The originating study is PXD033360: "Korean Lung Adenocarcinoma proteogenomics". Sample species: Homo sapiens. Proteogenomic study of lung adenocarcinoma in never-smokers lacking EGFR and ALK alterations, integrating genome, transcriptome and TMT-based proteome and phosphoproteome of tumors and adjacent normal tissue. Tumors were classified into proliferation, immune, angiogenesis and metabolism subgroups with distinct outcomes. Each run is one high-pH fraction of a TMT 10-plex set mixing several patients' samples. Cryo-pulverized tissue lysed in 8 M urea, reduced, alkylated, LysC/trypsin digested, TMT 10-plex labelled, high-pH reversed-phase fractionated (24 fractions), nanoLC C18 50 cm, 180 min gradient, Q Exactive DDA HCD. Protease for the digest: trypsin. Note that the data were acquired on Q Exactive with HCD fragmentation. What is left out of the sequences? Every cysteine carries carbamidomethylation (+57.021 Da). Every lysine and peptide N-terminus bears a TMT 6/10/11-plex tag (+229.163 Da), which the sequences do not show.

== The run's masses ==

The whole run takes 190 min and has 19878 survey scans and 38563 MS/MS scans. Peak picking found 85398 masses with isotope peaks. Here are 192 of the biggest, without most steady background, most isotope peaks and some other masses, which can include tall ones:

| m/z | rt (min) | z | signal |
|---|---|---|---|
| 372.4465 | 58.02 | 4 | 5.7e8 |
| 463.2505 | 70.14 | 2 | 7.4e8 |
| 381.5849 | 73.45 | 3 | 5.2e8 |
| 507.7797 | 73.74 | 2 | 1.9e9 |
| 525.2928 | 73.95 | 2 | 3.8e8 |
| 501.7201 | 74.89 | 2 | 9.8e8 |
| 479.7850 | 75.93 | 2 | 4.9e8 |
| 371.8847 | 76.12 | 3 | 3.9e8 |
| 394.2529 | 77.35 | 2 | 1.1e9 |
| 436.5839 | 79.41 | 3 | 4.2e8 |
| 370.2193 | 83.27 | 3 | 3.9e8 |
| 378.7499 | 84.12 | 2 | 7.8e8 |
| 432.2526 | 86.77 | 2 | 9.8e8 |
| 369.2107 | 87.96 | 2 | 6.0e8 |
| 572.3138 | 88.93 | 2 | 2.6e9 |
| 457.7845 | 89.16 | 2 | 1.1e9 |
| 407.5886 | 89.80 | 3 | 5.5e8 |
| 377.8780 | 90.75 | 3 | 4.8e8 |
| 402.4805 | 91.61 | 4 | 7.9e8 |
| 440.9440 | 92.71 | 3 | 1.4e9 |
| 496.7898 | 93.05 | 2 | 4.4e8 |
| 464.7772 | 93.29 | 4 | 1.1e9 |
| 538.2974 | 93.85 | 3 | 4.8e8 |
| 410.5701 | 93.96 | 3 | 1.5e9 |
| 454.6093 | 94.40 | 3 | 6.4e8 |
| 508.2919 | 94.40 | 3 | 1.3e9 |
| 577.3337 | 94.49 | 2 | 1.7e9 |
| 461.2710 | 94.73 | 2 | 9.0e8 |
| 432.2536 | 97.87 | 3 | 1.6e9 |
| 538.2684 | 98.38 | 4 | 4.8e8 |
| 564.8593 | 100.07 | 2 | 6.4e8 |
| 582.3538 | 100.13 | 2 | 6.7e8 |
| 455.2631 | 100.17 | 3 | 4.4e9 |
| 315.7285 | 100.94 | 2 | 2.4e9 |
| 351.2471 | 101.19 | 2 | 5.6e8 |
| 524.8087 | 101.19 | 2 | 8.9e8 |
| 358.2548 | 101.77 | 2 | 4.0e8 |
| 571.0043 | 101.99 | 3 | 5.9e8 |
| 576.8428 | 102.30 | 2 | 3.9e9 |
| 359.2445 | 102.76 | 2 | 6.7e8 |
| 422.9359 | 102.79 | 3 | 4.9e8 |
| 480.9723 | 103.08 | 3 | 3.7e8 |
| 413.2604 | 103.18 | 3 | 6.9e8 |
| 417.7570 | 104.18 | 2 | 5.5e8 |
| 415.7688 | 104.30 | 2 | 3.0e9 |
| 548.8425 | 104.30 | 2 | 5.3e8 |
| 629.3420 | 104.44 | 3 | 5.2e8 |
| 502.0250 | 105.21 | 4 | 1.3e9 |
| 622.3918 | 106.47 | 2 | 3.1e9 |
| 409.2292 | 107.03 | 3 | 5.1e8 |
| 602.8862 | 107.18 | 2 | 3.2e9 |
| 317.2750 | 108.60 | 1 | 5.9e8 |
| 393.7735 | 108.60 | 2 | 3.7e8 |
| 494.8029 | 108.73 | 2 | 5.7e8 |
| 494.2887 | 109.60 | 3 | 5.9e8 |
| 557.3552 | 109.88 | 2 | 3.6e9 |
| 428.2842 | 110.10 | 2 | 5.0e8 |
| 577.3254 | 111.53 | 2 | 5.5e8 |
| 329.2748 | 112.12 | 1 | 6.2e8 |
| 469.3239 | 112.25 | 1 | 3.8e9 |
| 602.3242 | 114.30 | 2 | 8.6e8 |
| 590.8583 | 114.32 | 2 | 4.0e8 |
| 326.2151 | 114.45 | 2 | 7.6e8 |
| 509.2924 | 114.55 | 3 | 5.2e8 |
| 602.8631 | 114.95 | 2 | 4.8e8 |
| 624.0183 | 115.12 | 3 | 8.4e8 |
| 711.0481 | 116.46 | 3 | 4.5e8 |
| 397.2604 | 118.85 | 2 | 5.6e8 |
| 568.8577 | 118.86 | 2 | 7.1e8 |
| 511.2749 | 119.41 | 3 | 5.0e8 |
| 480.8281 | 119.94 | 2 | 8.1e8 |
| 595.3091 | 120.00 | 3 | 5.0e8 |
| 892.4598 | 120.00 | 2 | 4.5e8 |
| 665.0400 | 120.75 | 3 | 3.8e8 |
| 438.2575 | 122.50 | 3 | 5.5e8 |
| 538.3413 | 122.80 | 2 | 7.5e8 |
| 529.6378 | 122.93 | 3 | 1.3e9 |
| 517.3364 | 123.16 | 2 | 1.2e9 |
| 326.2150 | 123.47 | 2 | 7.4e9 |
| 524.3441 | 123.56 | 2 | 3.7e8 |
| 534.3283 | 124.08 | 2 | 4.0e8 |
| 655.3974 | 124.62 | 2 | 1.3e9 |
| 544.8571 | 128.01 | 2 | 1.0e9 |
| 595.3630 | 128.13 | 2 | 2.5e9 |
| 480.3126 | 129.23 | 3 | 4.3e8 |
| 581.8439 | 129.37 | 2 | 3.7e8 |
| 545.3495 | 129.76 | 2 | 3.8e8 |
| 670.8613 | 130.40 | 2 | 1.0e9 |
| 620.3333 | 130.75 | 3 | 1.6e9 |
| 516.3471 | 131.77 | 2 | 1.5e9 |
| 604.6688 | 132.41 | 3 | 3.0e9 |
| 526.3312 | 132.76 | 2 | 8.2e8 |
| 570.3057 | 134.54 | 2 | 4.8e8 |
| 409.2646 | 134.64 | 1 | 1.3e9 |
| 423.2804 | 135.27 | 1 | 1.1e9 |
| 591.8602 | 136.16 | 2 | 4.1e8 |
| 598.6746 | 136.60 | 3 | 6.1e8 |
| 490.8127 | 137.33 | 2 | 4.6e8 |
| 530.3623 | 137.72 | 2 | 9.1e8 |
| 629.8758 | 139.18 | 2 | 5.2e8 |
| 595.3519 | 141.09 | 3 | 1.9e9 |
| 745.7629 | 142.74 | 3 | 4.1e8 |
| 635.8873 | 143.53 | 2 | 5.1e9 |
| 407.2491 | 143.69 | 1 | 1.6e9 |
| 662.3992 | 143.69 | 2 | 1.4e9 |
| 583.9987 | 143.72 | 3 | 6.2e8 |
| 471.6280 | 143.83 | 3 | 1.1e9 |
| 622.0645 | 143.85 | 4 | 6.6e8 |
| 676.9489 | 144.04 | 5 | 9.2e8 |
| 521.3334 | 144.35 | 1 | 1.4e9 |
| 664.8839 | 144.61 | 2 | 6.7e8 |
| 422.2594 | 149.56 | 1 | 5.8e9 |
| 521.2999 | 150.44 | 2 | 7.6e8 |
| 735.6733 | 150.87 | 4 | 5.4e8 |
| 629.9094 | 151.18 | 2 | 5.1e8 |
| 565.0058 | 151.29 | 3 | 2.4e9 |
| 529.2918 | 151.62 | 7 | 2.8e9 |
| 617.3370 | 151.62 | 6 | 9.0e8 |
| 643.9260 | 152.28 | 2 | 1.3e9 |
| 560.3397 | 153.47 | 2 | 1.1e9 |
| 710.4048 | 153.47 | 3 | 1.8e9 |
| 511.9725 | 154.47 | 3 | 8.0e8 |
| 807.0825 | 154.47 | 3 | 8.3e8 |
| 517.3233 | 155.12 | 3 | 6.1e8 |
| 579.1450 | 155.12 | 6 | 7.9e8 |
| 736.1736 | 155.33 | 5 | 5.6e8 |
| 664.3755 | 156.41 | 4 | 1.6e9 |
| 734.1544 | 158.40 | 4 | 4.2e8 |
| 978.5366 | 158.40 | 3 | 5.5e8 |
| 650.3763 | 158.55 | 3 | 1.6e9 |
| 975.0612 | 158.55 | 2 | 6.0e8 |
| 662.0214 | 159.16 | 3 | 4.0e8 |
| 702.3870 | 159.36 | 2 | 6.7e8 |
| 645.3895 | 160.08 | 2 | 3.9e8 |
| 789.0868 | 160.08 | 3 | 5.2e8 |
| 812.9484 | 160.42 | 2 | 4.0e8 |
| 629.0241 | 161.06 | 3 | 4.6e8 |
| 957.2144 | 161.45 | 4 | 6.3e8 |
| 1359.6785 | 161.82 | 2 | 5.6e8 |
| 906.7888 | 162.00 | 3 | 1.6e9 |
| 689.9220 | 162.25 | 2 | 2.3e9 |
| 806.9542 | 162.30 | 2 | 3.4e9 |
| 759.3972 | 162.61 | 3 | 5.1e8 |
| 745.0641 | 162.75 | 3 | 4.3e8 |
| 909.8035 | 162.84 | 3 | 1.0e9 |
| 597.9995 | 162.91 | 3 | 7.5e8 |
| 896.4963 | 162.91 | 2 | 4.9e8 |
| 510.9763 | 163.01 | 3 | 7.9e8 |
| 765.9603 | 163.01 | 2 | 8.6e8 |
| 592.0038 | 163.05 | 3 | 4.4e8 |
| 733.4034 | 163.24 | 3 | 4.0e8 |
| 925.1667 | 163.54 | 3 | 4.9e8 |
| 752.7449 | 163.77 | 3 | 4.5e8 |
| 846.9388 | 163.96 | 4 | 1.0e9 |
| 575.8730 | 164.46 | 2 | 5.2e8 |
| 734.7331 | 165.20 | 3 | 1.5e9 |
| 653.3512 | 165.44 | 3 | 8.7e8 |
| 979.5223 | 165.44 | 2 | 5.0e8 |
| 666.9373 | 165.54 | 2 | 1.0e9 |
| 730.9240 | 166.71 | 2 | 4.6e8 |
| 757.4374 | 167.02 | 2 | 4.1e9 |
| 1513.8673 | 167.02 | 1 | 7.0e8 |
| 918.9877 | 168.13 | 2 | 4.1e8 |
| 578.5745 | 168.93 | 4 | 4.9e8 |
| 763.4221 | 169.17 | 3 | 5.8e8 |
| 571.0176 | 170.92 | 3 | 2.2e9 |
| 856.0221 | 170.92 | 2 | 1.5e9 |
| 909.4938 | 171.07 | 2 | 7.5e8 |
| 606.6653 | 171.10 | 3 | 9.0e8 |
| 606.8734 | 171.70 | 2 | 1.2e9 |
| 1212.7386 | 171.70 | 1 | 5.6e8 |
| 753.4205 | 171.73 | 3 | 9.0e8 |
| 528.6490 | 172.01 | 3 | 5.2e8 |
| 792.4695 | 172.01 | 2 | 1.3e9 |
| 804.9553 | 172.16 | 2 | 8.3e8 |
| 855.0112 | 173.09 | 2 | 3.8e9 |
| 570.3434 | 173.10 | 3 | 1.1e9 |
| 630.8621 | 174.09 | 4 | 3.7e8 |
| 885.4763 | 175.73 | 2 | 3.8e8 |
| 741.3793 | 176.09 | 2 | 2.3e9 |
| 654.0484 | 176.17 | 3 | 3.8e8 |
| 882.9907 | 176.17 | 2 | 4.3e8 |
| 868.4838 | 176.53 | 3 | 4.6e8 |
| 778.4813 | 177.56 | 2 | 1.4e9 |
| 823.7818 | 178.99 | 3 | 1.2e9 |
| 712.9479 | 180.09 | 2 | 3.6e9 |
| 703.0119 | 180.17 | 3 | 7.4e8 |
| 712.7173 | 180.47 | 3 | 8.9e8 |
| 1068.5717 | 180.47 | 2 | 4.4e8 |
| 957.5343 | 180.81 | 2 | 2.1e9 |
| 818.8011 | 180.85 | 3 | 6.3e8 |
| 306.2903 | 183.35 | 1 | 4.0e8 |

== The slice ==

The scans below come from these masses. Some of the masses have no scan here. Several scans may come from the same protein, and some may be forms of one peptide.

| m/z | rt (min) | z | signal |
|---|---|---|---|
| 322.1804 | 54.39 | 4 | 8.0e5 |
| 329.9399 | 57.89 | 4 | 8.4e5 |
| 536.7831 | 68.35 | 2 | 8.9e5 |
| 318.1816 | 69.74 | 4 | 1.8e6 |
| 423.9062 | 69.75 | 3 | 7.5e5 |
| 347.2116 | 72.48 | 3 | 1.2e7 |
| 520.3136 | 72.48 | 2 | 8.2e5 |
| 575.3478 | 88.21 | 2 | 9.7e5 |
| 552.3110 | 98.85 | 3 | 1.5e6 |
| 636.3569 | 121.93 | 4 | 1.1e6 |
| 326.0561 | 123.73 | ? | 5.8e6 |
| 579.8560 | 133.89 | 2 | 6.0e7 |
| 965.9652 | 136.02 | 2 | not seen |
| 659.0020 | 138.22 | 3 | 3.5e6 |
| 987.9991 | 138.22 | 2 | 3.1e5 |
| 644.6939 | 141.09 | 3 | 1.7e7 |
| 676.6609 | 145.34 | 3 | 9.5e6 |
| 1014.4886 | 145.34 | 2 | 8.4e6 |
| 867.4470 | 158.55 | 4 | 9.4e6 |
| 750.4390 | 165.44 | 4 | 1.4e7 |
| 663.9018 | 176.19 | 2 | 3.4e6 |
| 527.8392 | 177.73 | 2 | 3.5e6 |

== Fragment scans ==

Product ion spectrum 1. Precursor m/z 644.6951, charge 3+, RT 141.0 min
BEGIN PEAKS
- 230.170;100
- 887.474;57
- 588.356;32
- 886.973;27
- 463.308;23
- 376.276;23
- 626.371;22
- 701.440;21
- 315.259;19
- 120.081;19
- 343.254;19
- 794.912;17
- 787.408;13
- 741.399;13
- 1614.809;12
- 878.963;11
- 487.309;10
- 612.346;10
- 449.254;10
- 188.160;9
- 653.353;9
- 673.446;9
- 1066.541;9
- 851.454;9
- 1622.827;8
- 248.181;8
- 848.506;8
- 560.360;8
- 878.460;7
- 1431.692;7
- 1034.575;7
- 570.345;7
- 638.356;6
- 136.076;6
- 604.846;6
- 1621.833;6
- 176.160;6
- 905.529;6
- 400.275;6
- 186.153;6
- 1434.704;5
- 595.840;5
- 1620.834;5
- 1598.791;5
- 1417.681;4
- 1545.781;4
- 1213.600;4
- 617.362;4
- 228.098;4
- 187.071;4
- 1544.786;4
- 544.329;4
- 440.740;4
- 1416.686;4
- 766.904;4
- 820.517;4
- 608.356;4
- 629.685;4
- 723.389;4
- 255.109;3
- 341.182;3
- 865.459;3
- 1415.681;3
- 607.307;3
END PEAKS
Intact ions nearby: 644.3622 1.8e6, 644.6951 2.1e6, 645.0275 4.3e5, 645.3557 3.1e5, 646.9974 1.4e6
Fragment matches: y1 = 376.276 | y2 = 463.308 | y3 = 626.371 | y4 = 741.399 | y5(2+) = 449.254 | y12(2+) = 794.912 | b1 = 343.254 | b2 = 400.275 | b3 = 487.309 | b4 = 588.356 | b5 = 701.440 | b6 = 848.506 | b7 = 905.529 | b8 = 1034.575 | b9(2+) = 595.840 | b10(2+) = 653.353 | y3-H2O = 608.356 | y4-H2O = 723.389 | y5-NH3(2+) = 440.740 | y7-NH3 = 1066.541 | y8-NH3 = 1213.600 | y8-NH3(2+) = 607.307 | b4-H2O = 570.345 | a1 = 315.259 | a4 = 560.360 | a5 = 673.446 | a6 = 820.517 | precursor-H2O(3+) = 638.356 | int(GE) = 187.071 | Imm-F = 120.081 | Imm-Y = 136.076 | tag ion = 230.170
Peptide: IGSTIFGERDYSK via the M+1 peak 99%
Source protein: Pyridoxal phosphate homeostasis protein (PLPBP, O94903)

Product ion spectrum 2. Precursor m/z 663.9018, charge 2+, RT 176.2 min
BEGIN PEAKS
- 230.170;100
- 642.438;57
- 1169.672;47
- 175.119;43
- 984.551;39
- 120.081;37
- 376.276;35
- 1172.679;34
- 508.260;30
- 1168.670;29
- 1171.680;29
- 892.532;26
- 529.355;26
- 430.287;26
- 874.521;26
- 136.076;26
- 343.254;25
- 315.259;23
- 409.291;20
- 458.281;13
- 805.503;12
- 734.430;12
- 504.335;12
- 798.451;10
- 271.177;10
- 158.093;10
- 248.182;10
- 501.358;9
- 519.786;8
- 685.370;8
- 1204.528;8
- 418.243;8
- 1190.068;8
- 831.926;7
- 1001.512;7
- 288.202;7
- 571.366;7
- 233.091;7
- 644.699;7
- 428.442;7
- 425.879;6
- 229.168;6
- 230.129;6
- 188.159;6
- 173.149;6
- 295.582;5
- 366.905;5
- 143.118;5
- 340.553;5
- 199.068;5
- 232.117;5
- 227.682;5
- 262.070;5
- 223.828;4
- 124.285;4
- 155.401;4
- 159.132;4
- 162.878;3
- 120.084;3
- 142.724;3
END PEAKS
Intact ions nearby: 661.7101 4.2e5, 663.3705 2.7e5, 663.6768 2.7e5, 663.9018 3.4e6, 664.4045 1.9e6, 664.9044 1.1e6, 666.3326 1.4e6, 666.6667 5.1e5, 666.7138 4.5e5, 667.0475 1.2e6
Fragment matches: y1 = 175.119 | y2 = 288.202 | y5 = 685.370 | y6 = 798.451 | y8 = 984.551 | b1 = 343.254 | b2 = 430.287 | b3 = 529.355 | b4 = 642.438 | b5 = 805.503 | b6 = 892.532 | y1-NH3 = 158.093 | y2-NH3 = 271.177 | y3-NH3 = 418.243 | b6-H2O = 874.521 | a1 = 315.259 | a3 = 501.358 | Imm-F = 120.081 | Imm-Y = 136.076 | tag ion = 230.170
Peptide: ISVLYSFLR 99%
Source protein: Probable ATP-dependent RNA helicase DDX10 (DDX10, Q13206)

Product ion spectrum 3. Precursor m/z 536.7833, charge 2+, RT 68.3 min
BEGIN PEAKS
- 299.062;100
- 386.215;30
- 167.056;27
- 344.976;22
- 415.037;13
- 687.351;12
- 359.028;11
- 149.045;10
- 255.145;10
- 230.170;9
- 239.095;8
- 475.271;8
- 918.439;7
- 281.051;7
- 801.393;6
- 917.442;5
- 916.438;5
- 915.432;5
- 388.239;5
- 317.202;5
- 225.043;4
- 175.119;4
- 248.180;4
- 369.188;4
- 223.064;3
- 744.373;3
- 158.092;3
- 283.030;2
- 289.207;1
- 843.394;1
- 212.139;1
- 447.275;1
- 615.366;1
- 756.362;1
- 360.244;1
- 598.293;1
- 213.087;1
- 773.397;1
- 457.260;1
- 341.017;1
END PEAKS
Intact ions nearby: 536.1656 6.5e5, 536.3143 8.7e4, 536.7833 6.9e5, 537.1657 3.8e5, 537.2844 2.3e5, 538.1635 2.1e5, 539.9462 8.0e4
Fragment matches: y1 = 175.119 | y4 = 386.215 | y6 = 598.293 | y8 = 756.362 | b1 = 317.202 | b2 = 388.239 | b3 = 475.271 | b5 = 687.351 | b6 = 744.373 | b7 = 801.393 | y1-NH3 = 158.092 | y2-NH3 = 255.145 | y4-NH3 = 369.188 | b3-H2O = 457.260 | a1 = 289.207 | a2 = 360.244 | a3 = 447.275 | a7 = 773.397 | tag ion = 230.170
Peptide: SASPDGGPR 99%
Source protein: GRB10-interacting GYF protein 1 (GIGYF1, O75420)

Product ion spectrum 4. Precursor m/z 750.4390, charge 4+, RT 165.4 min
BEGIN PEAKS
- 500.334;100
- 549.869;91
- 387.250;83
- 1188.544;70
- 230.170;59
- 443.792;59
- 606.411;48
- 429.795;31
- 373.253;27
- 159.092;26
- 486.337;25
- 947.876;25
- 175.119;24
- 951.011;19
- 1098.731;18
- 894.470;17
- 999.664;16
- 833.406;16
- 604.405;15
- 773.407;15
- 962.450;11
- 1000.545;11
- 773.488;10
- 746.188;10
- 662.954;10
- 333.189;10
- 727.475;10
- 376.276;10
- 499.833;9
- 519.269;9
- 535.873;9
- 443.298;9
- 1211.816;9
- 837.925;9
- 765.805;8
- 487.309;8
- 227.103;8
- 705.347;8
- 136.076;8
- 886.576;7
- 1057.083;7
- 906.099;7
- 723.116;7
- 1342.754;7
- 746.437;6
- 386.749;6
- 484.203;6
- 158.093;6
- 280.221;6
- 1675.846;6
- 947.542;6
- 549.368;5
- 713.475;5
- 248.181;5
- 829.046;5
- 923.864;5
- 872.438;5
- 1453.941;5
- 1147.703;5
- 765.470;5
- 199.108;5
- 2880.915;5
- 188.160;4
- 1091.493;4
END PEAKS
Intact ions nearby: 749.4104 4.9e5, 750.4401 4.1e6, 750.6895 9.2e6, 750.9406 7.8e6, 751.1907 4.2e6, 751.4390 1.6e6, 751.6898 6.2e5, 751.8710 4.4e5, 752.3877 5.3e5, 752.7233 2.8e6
Fragment matches: y1 = 175.119 | y3 = 333.189 | y4 = 519.269 | y5 = 705.347 | y6 = 833.406 | y7 = 962.450 | y8 = 1091.493 | y9 = 1188.544 | y10(2+) = 773.407 | y11(2+) = 837.925 | y12(2+) = 894.470 | y13(2+) = 951.011 | y14(2+) = 1000.545 | y15(2+) = 1057.083 | b3 = 773.488 | b3(2+) = 387.250 | b4 = 886.576 | b4(2+) = 443.792 | b5 = 999.664 | b5(2+) = 500.334 | b6 = 1098.731 | b6(2+) = 549.869 | b7 = 1211.816 | b7(2+) = 606.411 | b8(2+) = 662.954 | b9 = 1453.941 | b9(2+) = 727.475 | b10(2+) = 906.099 | b10(3+) = 604.405 | b14(2+) = 1147.703 | b14(3+) = 765.470 | y1-NH3 = 158.093 | precursor-NH3(4+) = 746.188 | int(PE-CO) = 199.108 | int(PE) = 227.103 | int(PEEQ) = 484.203 | int(EK) = 487.309 | int(IIEK) = 713.475 | Imm-W = 159.092 | tag ion = 230.170 | precursor-NH3(4+) isotope = 746.437 | b14(3+) isotope = 765.805
Peptide: KGEILVIIEKPEEQWWSAR 99%
Source protein: Crk-like protein (CRKL, P46109)

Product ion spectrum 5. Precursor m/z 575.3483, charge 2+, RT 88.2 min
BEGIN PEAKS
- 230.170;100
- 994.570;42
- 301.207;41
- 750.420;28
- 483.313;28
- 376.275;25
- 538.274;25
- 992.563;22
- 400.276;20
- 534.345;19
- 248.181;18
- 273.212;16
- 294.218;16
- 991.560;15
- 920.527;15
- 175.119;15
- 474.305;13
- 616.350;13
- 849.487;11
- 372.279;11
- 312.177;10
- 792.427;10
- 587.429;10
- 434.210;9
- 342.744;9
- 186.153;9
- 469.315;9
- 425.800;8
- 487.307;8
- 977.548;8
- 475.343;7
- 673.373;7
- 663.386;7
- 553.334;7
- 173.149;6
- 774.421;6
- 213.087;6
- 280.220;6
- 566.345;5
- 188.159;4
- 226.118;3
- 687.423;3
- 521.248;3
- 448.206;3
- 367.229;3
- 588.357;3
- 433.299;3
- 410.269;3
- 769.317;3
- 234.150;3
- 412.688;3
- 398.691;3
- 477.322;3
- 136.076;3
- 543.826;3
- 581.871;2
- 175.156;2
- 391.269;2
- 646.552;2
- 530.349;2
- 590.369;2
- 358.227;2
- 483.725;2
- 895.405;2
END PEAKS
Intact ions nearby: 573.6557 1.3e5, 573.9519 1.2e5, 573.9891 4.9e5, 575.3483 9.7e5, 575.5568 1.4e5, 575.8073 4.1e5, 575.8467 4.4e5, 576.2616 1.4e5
Fragment matches: y1 = 376.275 | y2 = 477.322 | y3 = 534.345 | y4 = 663.386 | y5 = 750.420 | y6 = 849.487 | b1 = 301.207 | b2 = 400.276 | b3 = 487.307 | b4 = 616.350 | b5 = 673.373 | b6 = 774.421 | a1 = 273.212 | a2 = 372.279 | a4 = 588.357 | precursor-H2O(2+) = 566.345 | tag ion = 230.170
Peptide: AVSEGTK 99%
Source protein: Histone H2B type 1-D (H2BC5, P58876) (or a close relative)

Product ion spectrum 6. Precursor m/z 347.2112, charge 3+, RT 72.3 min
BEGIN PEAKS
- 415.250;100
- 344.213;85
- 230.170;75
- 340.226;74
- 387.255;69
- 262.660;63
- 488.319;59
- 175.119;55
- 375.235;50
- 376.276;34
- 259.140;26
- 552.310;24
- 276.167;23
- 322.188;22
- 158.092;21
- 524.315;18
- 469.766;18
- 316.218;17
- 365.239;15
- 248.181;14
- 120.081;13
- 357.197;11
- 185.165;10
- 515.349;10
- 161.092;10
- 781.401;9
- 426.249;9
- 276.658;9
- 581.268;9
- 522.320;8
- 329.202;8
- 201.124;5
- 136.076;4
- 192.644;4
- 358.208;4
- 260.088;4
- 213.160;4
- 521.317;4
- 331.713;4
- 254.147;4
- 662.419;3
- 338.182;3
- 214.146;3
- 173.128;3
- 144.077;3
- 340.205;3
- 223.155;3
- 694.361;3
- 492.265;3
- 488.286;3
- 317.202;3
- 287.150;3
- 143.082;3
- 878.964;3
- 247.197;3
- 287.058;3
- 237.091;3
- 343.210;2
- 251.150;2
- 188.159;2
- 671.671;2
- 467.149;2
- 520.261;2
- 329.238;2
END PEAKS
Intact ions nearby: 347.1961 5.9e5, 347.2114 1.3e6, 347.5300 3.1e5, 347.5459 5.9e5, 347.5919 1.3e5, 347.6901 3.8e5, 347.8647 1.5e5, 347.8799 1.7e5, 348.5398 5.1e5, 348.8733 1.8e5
Fragment matches: y1 = 175.119 | y2 = 276.167 | y3 = 375.235 | y4 = 488.319 | b1 = 344.213 | b2 = 415.250 | b3 = 552.310 | b3(2+) = 276.658 | y1-NH3 = 158.092 | y2-NH3 = 259.140 | y3-NH3 = 358.208 | a1 = 316.218 | a2 = 387.255 | a3 = 524.315 | int(VT-CO) = 173.128 | int(LV-CO) = 185.165 | int(VT) = 201.124 | int(LV) = 213.160 | int(HL-CO) = 223.155 | int(HL) = 251.150 | int(AHL) = 322.188 | tag ion = 230.170
Peptide: NAHLVTR 98%
Source protein: Probable phospholipid-transporting ATPase IIA (ATP9A, O75110)

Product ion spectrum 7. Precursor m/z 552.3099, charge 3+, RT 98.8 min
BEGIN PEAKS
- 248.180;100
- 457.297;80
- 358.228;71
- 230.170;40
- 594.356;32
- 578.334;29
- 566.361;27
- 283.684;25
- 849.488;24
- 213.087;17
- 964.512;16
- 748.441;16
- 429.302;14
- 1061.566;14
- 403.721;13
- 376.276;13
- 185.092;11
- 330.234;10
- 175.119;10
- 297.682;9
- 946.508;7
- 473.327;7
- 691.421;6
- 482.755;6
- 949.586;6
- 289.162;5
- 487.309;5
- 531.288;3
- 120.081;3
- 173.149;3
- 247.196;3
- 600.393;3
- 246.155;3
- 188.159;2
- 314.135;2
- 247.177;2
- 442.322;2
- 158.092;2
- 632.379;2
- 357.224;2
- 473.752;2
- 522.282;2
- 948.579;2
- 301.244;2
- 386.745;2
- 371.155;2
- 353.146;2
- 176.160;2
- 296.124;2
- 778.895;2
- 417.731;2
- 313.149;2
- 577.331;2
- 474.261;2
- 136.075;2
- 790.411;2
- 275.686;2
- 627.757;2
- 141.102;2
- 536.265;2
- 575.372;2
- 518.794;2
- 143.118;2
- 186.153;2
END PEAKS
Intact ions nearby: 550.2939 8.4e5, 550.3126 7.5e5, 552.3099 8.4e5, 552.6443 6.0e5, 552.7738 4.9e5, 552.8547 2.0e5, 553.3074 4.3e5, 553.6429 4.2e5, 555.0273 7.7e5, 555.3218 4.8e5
Fragment matches: y1 = 376.276 | y2(2+) = 246.155 | y3 = 578.334 | y5 = 748.441 | y6 = 849.488 | y8 = 1061.566 | y8(2+) = 531.288 | b1 = 358.228 | b2 = 457.297 | b3 = 594.356 | b3(2+) = 297.682 | b5(2+) = 403.721 | b7 = 964.512 | b7(2+) = 482.755 | y8-H2O(2+) = 522.282 | b3-NH3 = 577.331 | b7-H2O(2+) = 473.752 | a1 = 330.234 | a2 = 429.302 | a3 = 566.361 | int(PD-CO) = 185.092 | int(PD) = 213.087 | int(PDT-H2O) = 296.124 | int(PDT) = 314.135 | int(PDTG) = 371.155 | tag ion = 230.170
Peptide: QVHPDTGISS[+27.9949]K 60% / QVHPDTGIS[+27.9949]SK 30%
The doubt is over which residue is modified.
Source protein: Histone H2B type 1-D (H2BC5, P58876) (or a close relative)

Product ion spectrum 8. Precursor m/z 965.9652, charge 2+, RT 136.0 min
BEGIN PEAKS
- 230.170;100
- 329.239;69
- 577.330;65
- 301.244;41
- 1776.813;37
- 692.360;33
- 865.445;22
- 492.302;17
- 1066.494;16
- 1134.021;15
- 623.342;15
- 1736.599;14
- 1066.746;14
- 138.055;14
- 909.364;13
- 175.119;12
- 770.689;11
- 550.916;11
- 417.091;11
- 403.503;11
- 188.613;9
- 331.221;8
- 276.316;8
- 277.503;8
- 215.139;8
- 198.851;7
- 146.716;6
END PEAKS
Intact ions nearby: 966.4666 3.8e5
Fragment matches: y1 = 175.119 | y5 = 577.330 | y6 = 692.360 | y9 = 1066.494 | b1 = 329.239 | b2 = 492.302 | b3 = 623.342 | b5 = 865.445 | a1 = 301.244 | int(TI) = 215.139 | tag ion = 230.170
Peptide: VYMNQVCDDTITSR 99%
Source protein: Armadillo repeat-containing X-linked protein 3 (ARMCX3, Q9UH62)

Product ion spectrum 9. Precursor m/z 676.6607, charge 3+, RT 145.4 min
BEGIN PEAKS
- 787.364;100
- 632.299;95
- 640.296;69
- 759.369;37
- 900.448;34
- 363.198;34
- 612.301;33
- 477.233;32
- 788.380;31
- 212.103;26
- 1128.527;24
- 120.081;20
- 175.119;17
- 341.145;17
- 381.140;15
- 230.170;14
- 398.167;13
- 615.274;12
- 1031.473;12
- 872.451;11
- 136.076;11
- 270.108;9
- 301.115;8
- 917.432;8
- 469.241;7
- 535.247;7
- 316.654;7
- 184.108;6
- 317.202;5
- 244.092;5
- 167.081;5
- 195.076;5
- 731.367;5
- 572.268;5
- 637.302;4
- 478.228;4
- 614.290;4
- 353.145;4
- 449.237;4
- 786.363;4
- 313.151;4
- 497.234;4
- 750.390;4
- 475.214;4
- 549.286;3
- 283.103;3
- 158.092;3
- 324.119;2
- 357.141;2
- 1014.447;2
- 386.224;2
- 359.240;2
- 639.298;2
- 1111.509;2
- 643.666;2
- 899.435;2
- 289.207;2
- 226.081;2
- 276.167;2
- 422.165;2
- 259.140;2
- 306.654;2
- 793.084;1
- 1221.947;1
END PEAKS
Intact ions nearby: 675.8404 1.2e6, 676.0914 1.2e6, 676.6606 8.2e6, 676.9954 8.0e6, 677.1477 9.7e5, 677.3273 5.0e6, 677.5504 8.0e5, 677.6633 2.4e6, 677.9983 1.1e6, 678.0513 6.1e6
Fragment matches: y1 = 175.119 | y2 = 276.167 | y3 = 363.198 | y4 = 478.228 | y5 = 535.247 | y6 = 632.299 | y6(2+) = 316.654 | y7 = 731.367 | y9 = 917.432 | y10 = 1031.473 | y11 = 1128.527 | b1 = 317.202 | b2 = 477.233 | b3 = 640.296 | b4 = 787.364 | b5 = 900.448 | y1-NH3 = 158.092 | y2-NH3 = 259.140 | y6-H2O = 614.290 | y6-NH3 = 615.274 | y10-NH3 = 1014.447 | y11-NH3 = 1111.509 | a1 = 289.207 | a2 = 449.237 | a3 = 612.301 | a4 = 759.369 | a5 = 872.451 | int(PN-CO) = 184.108 | int(PN) = 212.103 | int(NE-H2O) = 226.081 | int(NE) = 244.092 | int(PGD) = 270.108 | int(NEG-H2O) = 283.103 | int(NEG) = 301.115 | int(PNE) = 341.145 | int(PGDS) = 357.141 | int(PNEG) = 398.167 | int(PNEGV) = 497.234 | Imm-F = 120.081 | Imm-Y = 136.076 | tag ion = 230.170
Peptide: SCYFIPNEGVPGDSTR 99%
Source protein: Beta-microseminoprotein (MSMB, P08118)

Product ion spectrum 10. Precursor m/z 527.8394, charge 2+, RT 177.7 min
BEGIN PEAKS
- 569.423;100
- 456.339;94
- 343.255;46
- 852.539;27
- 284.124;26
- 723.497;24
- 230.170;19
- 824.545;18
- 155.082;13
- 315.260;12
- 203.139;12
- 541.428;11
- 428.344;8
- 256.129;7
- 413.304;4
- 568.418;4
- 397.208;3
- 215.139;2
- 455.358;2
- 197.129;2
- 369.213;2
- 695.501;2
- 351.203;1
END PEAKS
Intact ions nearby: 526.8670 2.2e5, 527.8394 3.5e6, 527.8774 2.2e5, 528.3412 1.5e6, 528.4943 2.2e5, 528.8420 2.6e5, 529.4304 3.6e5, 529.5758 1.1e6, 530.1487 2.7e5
Fragment matches: y2 = 203.139 | b1 = 343.255 | b2 = 456.339 | b3 = 569.423 | b5 = 723.497 | b6 = 852.539 | a1 = 315.260 | a2 = 428.344 | a3 = 541.428 | a5 = 695.501 | a6 = 824.545 | int(PG) = 155.082 | int(PGE) = 284.124 | int(LPGE) = 397.208 | tag ion = 230.170
Peptide: LLLPGELA 95%
Source protein: Histone H2B type 1-D (H2BC5, P58876) (or a close relative)

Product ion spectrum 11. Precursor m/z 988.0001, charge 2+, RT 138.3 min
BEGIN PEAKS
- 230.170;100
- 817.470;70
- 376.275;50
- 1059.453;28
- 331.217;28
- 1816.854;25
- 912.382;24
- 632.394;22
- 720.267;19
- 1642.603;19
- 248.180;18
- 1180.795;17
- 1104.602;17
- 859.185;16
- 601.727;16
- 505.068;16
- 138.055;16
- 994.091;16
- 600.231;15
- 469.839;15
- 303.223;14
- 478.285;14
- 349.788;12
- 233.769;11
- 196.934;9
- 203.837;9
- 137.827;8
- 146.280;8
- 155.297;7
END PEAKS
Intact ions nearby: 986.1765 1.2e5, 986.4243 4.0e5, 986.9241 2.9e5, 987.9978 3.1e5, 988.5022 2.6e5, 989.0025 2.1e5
Fragment matches: y1 = 376.275 | y4 = 632.394 | y6 = 817.470 | b1 = 331.217 | b2 = 478.285 | b5 = 912.382 | b6 = 1059.453 | a1 = 303.223 | tag ion = 230.170
Peptide: TFCNCFVGQAGQK 99%
Source protein: Phospholipase A-2-activating protein (PLAA, Q9Y263)

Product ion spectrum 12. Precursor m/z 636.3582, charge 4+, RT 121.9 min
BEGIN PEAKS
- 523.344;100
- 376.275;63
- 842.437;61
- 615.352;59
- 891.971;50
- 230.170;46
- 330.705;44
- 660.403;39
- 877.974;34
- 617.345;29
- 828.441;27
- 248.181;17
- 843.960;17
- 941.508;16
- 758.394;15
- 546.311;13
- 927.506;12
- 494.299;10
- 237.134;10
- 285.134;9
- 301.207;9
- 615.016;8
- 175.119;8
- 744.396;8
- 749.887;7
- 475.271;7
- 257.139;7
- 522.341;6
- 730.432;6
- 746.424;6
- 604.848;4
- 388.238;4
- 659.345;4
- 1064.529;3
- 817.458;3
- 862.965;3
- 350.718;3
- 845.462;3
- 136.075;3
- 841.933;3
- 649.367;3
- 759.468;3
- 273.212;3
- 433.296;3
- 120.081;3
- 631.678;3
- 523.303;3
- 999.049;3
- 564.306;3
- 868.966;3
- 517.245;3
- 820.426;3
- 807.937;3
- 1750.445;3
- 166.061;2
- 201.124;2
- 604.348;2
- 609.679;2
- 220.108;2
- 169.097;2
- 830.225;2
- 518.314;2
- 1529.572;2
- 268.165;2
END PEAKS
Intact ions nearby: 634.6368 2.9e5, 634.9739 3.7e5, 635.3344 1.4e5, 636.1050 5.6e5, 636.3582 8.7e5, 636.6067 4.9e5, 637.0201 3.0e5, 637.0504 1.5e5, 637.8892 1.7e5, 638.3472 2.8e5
Fragment matches: y1 = 376.275 | y2 = 523.344 | y3 = 660.403 | y3(2+) = 330.705 | y4 = 759.468 | y13(2+) = 862.965 | b1 = 301.207 | b2 = 388.238 | b3 = 475.271 | b4 = 546.311 | b5 = 617.345 | b6 = 730.432 | b7 = 817.458 | b9 = 1064.529 | b11(2+) = 659.345 | b13(2+) = 758.394 | b15(2+) = 842.437 | b16(2+) = 891.971 | b17(2+) = 941.508 | y9-NH3(2+) = 604.348 | b13-NH3(2+) = 749.887 | a1 = 273.212 | a4 = 518.314 | int(PA) = 169.097 | int(LS) = 201.124 | int(VH) = 237.134 | int(HF-CO) = 257.139 | int(PAV) = 268.165 | int(HF) = 285.134 | Imm-F = 120.081 | tag ion = 230.170 | y9-NH3(2+) isotope = 604.848
Peptide: ASSAALSCSPRPTPAVVHFK via the M+1 peak 99%
Source protein: Tensin-2 (TNS2, Q63HR2)

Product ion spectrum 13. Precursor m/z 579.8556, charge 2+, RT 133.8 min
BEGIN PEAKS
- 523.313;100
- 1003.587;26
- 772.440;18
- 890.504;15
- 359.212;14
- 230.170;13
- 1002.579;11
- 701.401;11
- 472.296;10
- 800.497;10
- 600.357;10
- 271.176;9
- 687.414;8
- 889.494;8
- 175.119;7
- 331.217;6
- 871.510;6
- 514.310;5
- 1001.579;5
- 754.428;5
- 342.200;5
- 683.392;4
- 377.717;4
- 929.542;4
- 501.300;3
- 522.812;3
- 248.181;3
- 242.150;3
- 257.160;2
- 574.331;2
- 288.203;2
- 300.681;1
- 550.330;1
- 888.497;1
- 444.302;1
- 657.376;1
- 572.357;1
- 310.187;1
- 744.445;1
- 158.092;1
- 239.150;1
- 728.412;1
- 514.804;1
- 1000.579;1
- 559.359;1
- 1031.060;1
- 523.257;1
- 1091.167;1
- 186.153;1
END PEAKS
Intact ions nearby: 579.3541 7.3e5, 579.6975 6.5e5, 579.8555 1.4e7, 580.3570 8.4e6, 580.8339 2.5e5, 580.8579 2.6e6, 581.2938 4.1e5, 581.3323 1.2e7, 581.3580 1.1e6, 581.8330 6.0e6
Fragment matches: y2 = 288.203 | y5 = 559.359 | y6 = 687.414 | y7 = 800.497 | b1 = 359.212 | b2 = 472.296 | b3 = 600.357 | b4 = 701.401 | b5 = 772.440 | b6 = 871.510 | b7(2+) = 514.310 | y2-NH3 = 271.176 | b4-H2O = 683.392 | b5-H2O = 754.428 | a1 = 331.217 | a2 = 444.302 | a3 = 572.357 | a5 = 744.445 | tag ion = 230.170
Peptide: EIQTAVRL 99%
Source protein: Histone H2B type 1-D (H2BC5, P58876) (or a close relative)

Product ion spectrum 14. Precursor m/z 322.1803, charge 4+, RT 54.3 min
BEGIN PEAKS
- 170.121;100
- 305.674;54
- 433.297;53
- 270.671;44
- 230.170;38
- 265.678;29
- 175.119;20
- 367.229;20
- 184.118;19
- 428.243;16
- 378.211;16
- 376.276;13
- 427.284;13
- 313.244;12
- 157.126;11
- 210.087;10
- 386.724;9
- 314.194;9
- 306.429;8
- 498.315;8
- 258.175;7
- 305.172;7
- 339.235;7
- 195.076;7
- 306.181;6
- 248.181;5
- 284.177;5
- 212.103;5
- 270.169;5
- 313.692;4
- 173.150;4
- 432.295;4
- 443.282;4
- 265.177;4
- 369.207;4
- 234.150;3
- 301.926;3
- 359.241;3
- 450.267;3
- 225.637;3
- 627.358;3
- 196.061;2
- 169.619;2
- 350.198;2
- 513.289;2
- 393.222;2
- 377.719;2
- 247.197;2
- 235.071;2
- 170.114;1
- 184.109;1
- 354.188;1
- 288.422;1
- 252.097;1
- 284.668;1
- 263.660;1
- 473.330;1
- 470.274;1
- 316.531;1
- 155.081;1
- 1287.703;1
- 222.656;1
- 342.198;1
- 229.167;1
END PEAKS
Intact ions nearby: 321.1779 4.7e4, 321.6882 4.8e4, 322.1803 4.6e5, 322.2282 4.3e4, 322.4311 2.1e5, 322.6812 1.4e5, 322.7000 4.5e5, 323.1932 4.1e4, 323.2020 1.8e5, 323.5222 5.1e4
Fragment matches: y1 = 175.119 | y3(2+) = 222.656 | y4(2+) = 258.175 | y6(2+) = 386.724 | b1 = 367.229 | b1(2+) = 184.118 | y2-NH3 = 314.194 | y4-NH3 = 498.315 | y5-NH3 = 627.358 | y5-H2O(2+) = 313.692 | y6-H2O(2+) = 377.719 | y6-NH3(2+) = 378.211 | b2-CH4SO = 450.267 | a1 = 339.235 | precursor-CH4SO(4+) = 306.181 | int(EALR) = 470.274 | tag ion = 230.170 | precursor-CH4SO(4+) isotope = 306.429
Peptide: HM[+15.9949]QEALRR 99%
Source protein: L-amino-acid oxidase (IL4I1, Q96RQ9)

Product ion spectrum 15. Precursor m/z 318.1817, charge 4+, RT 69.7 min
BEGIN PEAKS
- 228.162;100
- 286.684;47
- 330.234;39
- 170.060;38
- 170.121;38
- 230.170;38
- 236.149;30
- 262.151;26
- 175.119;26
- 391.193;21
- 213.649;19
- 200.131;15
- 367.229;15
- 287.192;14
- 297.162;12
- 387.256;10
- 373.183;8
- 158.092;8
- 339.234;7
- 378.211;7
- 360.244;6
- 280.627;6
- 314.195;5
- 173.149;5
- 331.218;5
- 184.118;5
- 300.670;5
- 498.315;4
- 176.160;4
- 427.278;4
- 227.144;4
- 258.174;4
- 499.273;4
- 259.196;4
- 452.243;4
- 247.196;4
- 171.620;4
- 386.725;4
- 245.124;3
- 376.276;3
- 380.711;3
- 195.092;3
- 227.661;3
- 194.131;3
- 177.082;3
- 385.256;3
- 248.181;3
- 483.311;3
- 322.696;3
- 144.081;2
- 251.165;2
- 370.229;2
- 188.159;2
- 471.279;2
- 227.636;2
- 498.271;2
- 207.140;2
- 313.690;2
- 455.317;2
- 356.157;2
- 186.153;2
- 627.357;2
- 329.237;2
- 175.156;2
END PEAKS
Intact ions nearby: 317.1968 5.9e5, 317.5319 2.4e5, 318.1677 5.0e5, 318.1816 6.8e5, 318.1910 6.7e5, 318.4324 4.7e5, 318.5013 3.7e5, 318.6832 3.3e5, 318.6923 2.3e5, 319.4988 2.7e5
Against scan 14, this peptide measures about 15.99 Da lighter. The peaks in common include scan 14's b1, b1(2+), y1, y4(2+) and y6(2+).
Fragment matches: y1 = 175.119 | y2 = 331.218 | y4(2+) = 258.174 | y5(2+) = 322.696 | y6(2+) = 386.725 | y7(2+) = 452.243 | b1 = 367.229 | b1(2+) = 184.118 | b2 = 498.271 | y1-NH3 = 158.092 | y2-NH3 = 314.195 | y3-NH3 = 427.278 | y4-NH3 = 498.315 | y5-NH3 = 627.357 | y5-H2O(2+) = 313.690 | y6-NH3(2+) = 378.211 | a1 = 339.234 | tag ion = 230.170
Peptide: HMQEALRR 99%
Source protein: L-amino-acid oxidase (IL4I1, Q96RQ9)

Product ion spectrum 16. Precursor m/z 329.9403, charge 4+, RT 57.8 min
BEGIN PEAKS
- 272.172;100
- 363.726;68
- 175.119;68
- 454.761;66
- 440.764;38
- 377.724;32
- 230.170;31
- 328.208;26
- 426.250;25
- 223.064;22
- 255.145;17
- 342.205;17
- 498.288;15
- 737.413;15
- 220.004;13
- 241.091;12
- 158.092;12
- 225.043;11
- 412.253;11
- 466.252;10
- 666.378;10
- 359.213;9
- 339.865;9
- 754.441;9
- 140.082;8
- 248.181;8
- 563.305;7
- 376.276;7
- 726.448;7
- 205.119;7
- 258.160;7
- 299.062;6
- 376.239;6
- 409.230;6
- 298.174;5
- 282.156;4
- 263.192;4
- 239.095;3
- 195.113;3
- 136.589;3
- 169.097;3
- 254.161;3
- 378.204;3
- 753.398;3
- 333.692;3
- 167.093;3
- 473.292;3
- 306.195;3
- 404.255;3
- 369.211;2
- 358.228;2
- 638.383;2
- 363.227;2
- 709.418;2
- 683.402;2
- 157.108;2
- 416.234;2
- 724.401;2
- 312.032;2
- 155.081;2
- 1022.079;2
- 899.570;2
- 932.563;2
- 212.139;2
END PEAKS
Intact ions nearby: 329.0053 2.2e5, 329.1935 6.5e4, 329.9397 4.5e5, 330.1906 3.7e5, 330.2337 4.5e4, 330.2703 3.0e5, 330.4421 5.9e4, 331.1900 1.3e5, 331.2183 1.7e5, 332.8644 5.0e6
Fragment matches: y1 = 175.119 | y2 = 272.172 | y2(2+) = 136.589 | y3 = 409.230 | y3(2+) = 205.119 | y4 = 466.252 | y5 = 563.305 | y5(2+) = 282.156 | b1 = 359.213 | b2(2+) = 258.160 | b4 = 683.402 | b4(2+) = 342.205 | b5 = 754.441 | b5(2+) = 377.724 | b6(2+) = 426.250 | b7(2+) = 454.761 | y1-H2O = 157.108 | y1-NH3 = 158.092 | y2-H2O = 254.161 | y2-NH3 = 255.145 | b2-NH3 = 498.288 | b3-NH3(2+) = 298.174 | b4-NH3 = 666.378 | b4-NH3(2+) = 333.692 | b5-NH3 = 737.413 | b5-NH3(2+) = 369.211 | a5 = 726.448 | int(PG) = 155.081 | int(PA) = 169.097 | tag ion = 230.170
Peptide: ERPAAPGHPR 99%
Source protein: Ubiquitin domain-containing protein 1 (UBTD1, Q9HAC8)

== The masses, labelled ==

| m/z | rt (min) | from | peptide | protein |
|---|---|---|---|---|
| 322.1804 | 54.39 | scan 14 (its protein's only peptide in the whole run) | HM[+15.9949]QEALRR | IL4I1 (rests on one peptide) |
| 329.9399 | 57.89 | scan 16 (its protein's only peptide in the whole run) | ERPAAPGHPR | UBTD1 (rests on one peptide) |
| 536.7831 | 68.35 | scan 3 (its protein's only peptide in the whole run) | SASPDGGPR | GIGYF1 (rests on one peptide) |
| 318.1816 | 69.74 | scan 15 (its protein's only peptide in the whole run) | HMQEALRR | IL4I1 (rests on one peptide) |
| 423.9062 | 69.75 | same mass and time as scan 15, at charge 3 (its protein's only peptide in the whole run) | HMQEALRR | IL4I1 (rests on one peptide) |
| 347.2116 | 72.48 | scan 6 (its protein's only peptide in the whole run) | NAHLVTR | ATP9A (rests on one peptide) |
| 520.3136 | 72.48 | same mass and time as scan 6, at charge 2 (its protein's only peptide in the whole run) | NAHLVTR | ATP9A (rests on one peptide) |
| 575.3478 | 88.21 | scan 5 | AVSEGTK | H2BC5 (or a close relative) |
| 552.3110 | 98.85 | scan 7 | QVHPDTGISS[+27.9949]K (site uncertain) | H2BC5 (or a close relative) |
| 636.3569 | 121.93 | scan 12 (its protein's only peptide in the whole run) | ASSAALSCSPRPTPAVVHFK via the M+1 peak | TNS2 (rests on one peptide) |
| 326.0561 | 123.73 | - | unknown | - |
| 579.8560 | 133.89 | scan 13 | EIQTAVRL | H2BC5 (or a close relative) |
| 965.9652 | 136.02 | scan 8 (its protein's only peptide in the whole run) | VYMNQVCDDTITSR | ARMCX3 (rests on one peptide) |
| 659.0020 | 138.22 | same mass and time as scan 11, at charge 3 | TFCNCFVGQAGQK | PLAA |
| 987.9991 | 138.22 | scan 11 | TFCNCFVGQAGQK | PLAA |
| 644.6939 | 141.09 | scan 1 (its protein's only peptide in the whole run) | IGSTIFGERDYSK via the M+1 peak | PLPBP (rests on one peptide) |
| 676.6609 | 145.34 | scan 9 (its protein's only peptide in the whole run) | SCYFIPNEGVPGDSTR | MSMB (rests on one peptide) |
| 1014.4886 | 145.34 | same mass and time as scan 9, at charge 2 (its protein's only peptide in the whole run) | SCYFIPNEGVPGDSTR | MSMB (rests on one peptide) |
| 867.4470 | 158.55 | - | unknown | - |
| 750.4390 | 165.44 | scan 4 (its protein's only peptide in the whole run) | KGEILVIIEKPEEQWWSAR | CRKL (rests on one peptide) |
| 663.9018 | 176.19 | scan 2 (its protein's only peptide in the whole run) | ISVLYSFLR | DDX10 (rests on one peptide) |
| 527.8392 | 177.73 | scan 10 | LLLPGELA | H2BC5 (or a close relative) |

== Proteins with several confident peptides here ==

- Scans 5, 7, 10 and 13: 4 peptides of Histone H2B type 1-D (H2BC5, P58876). These scans cover residues 48-58, 94-108 and 111-117 of its 126 residues. Each could also come from a close relative.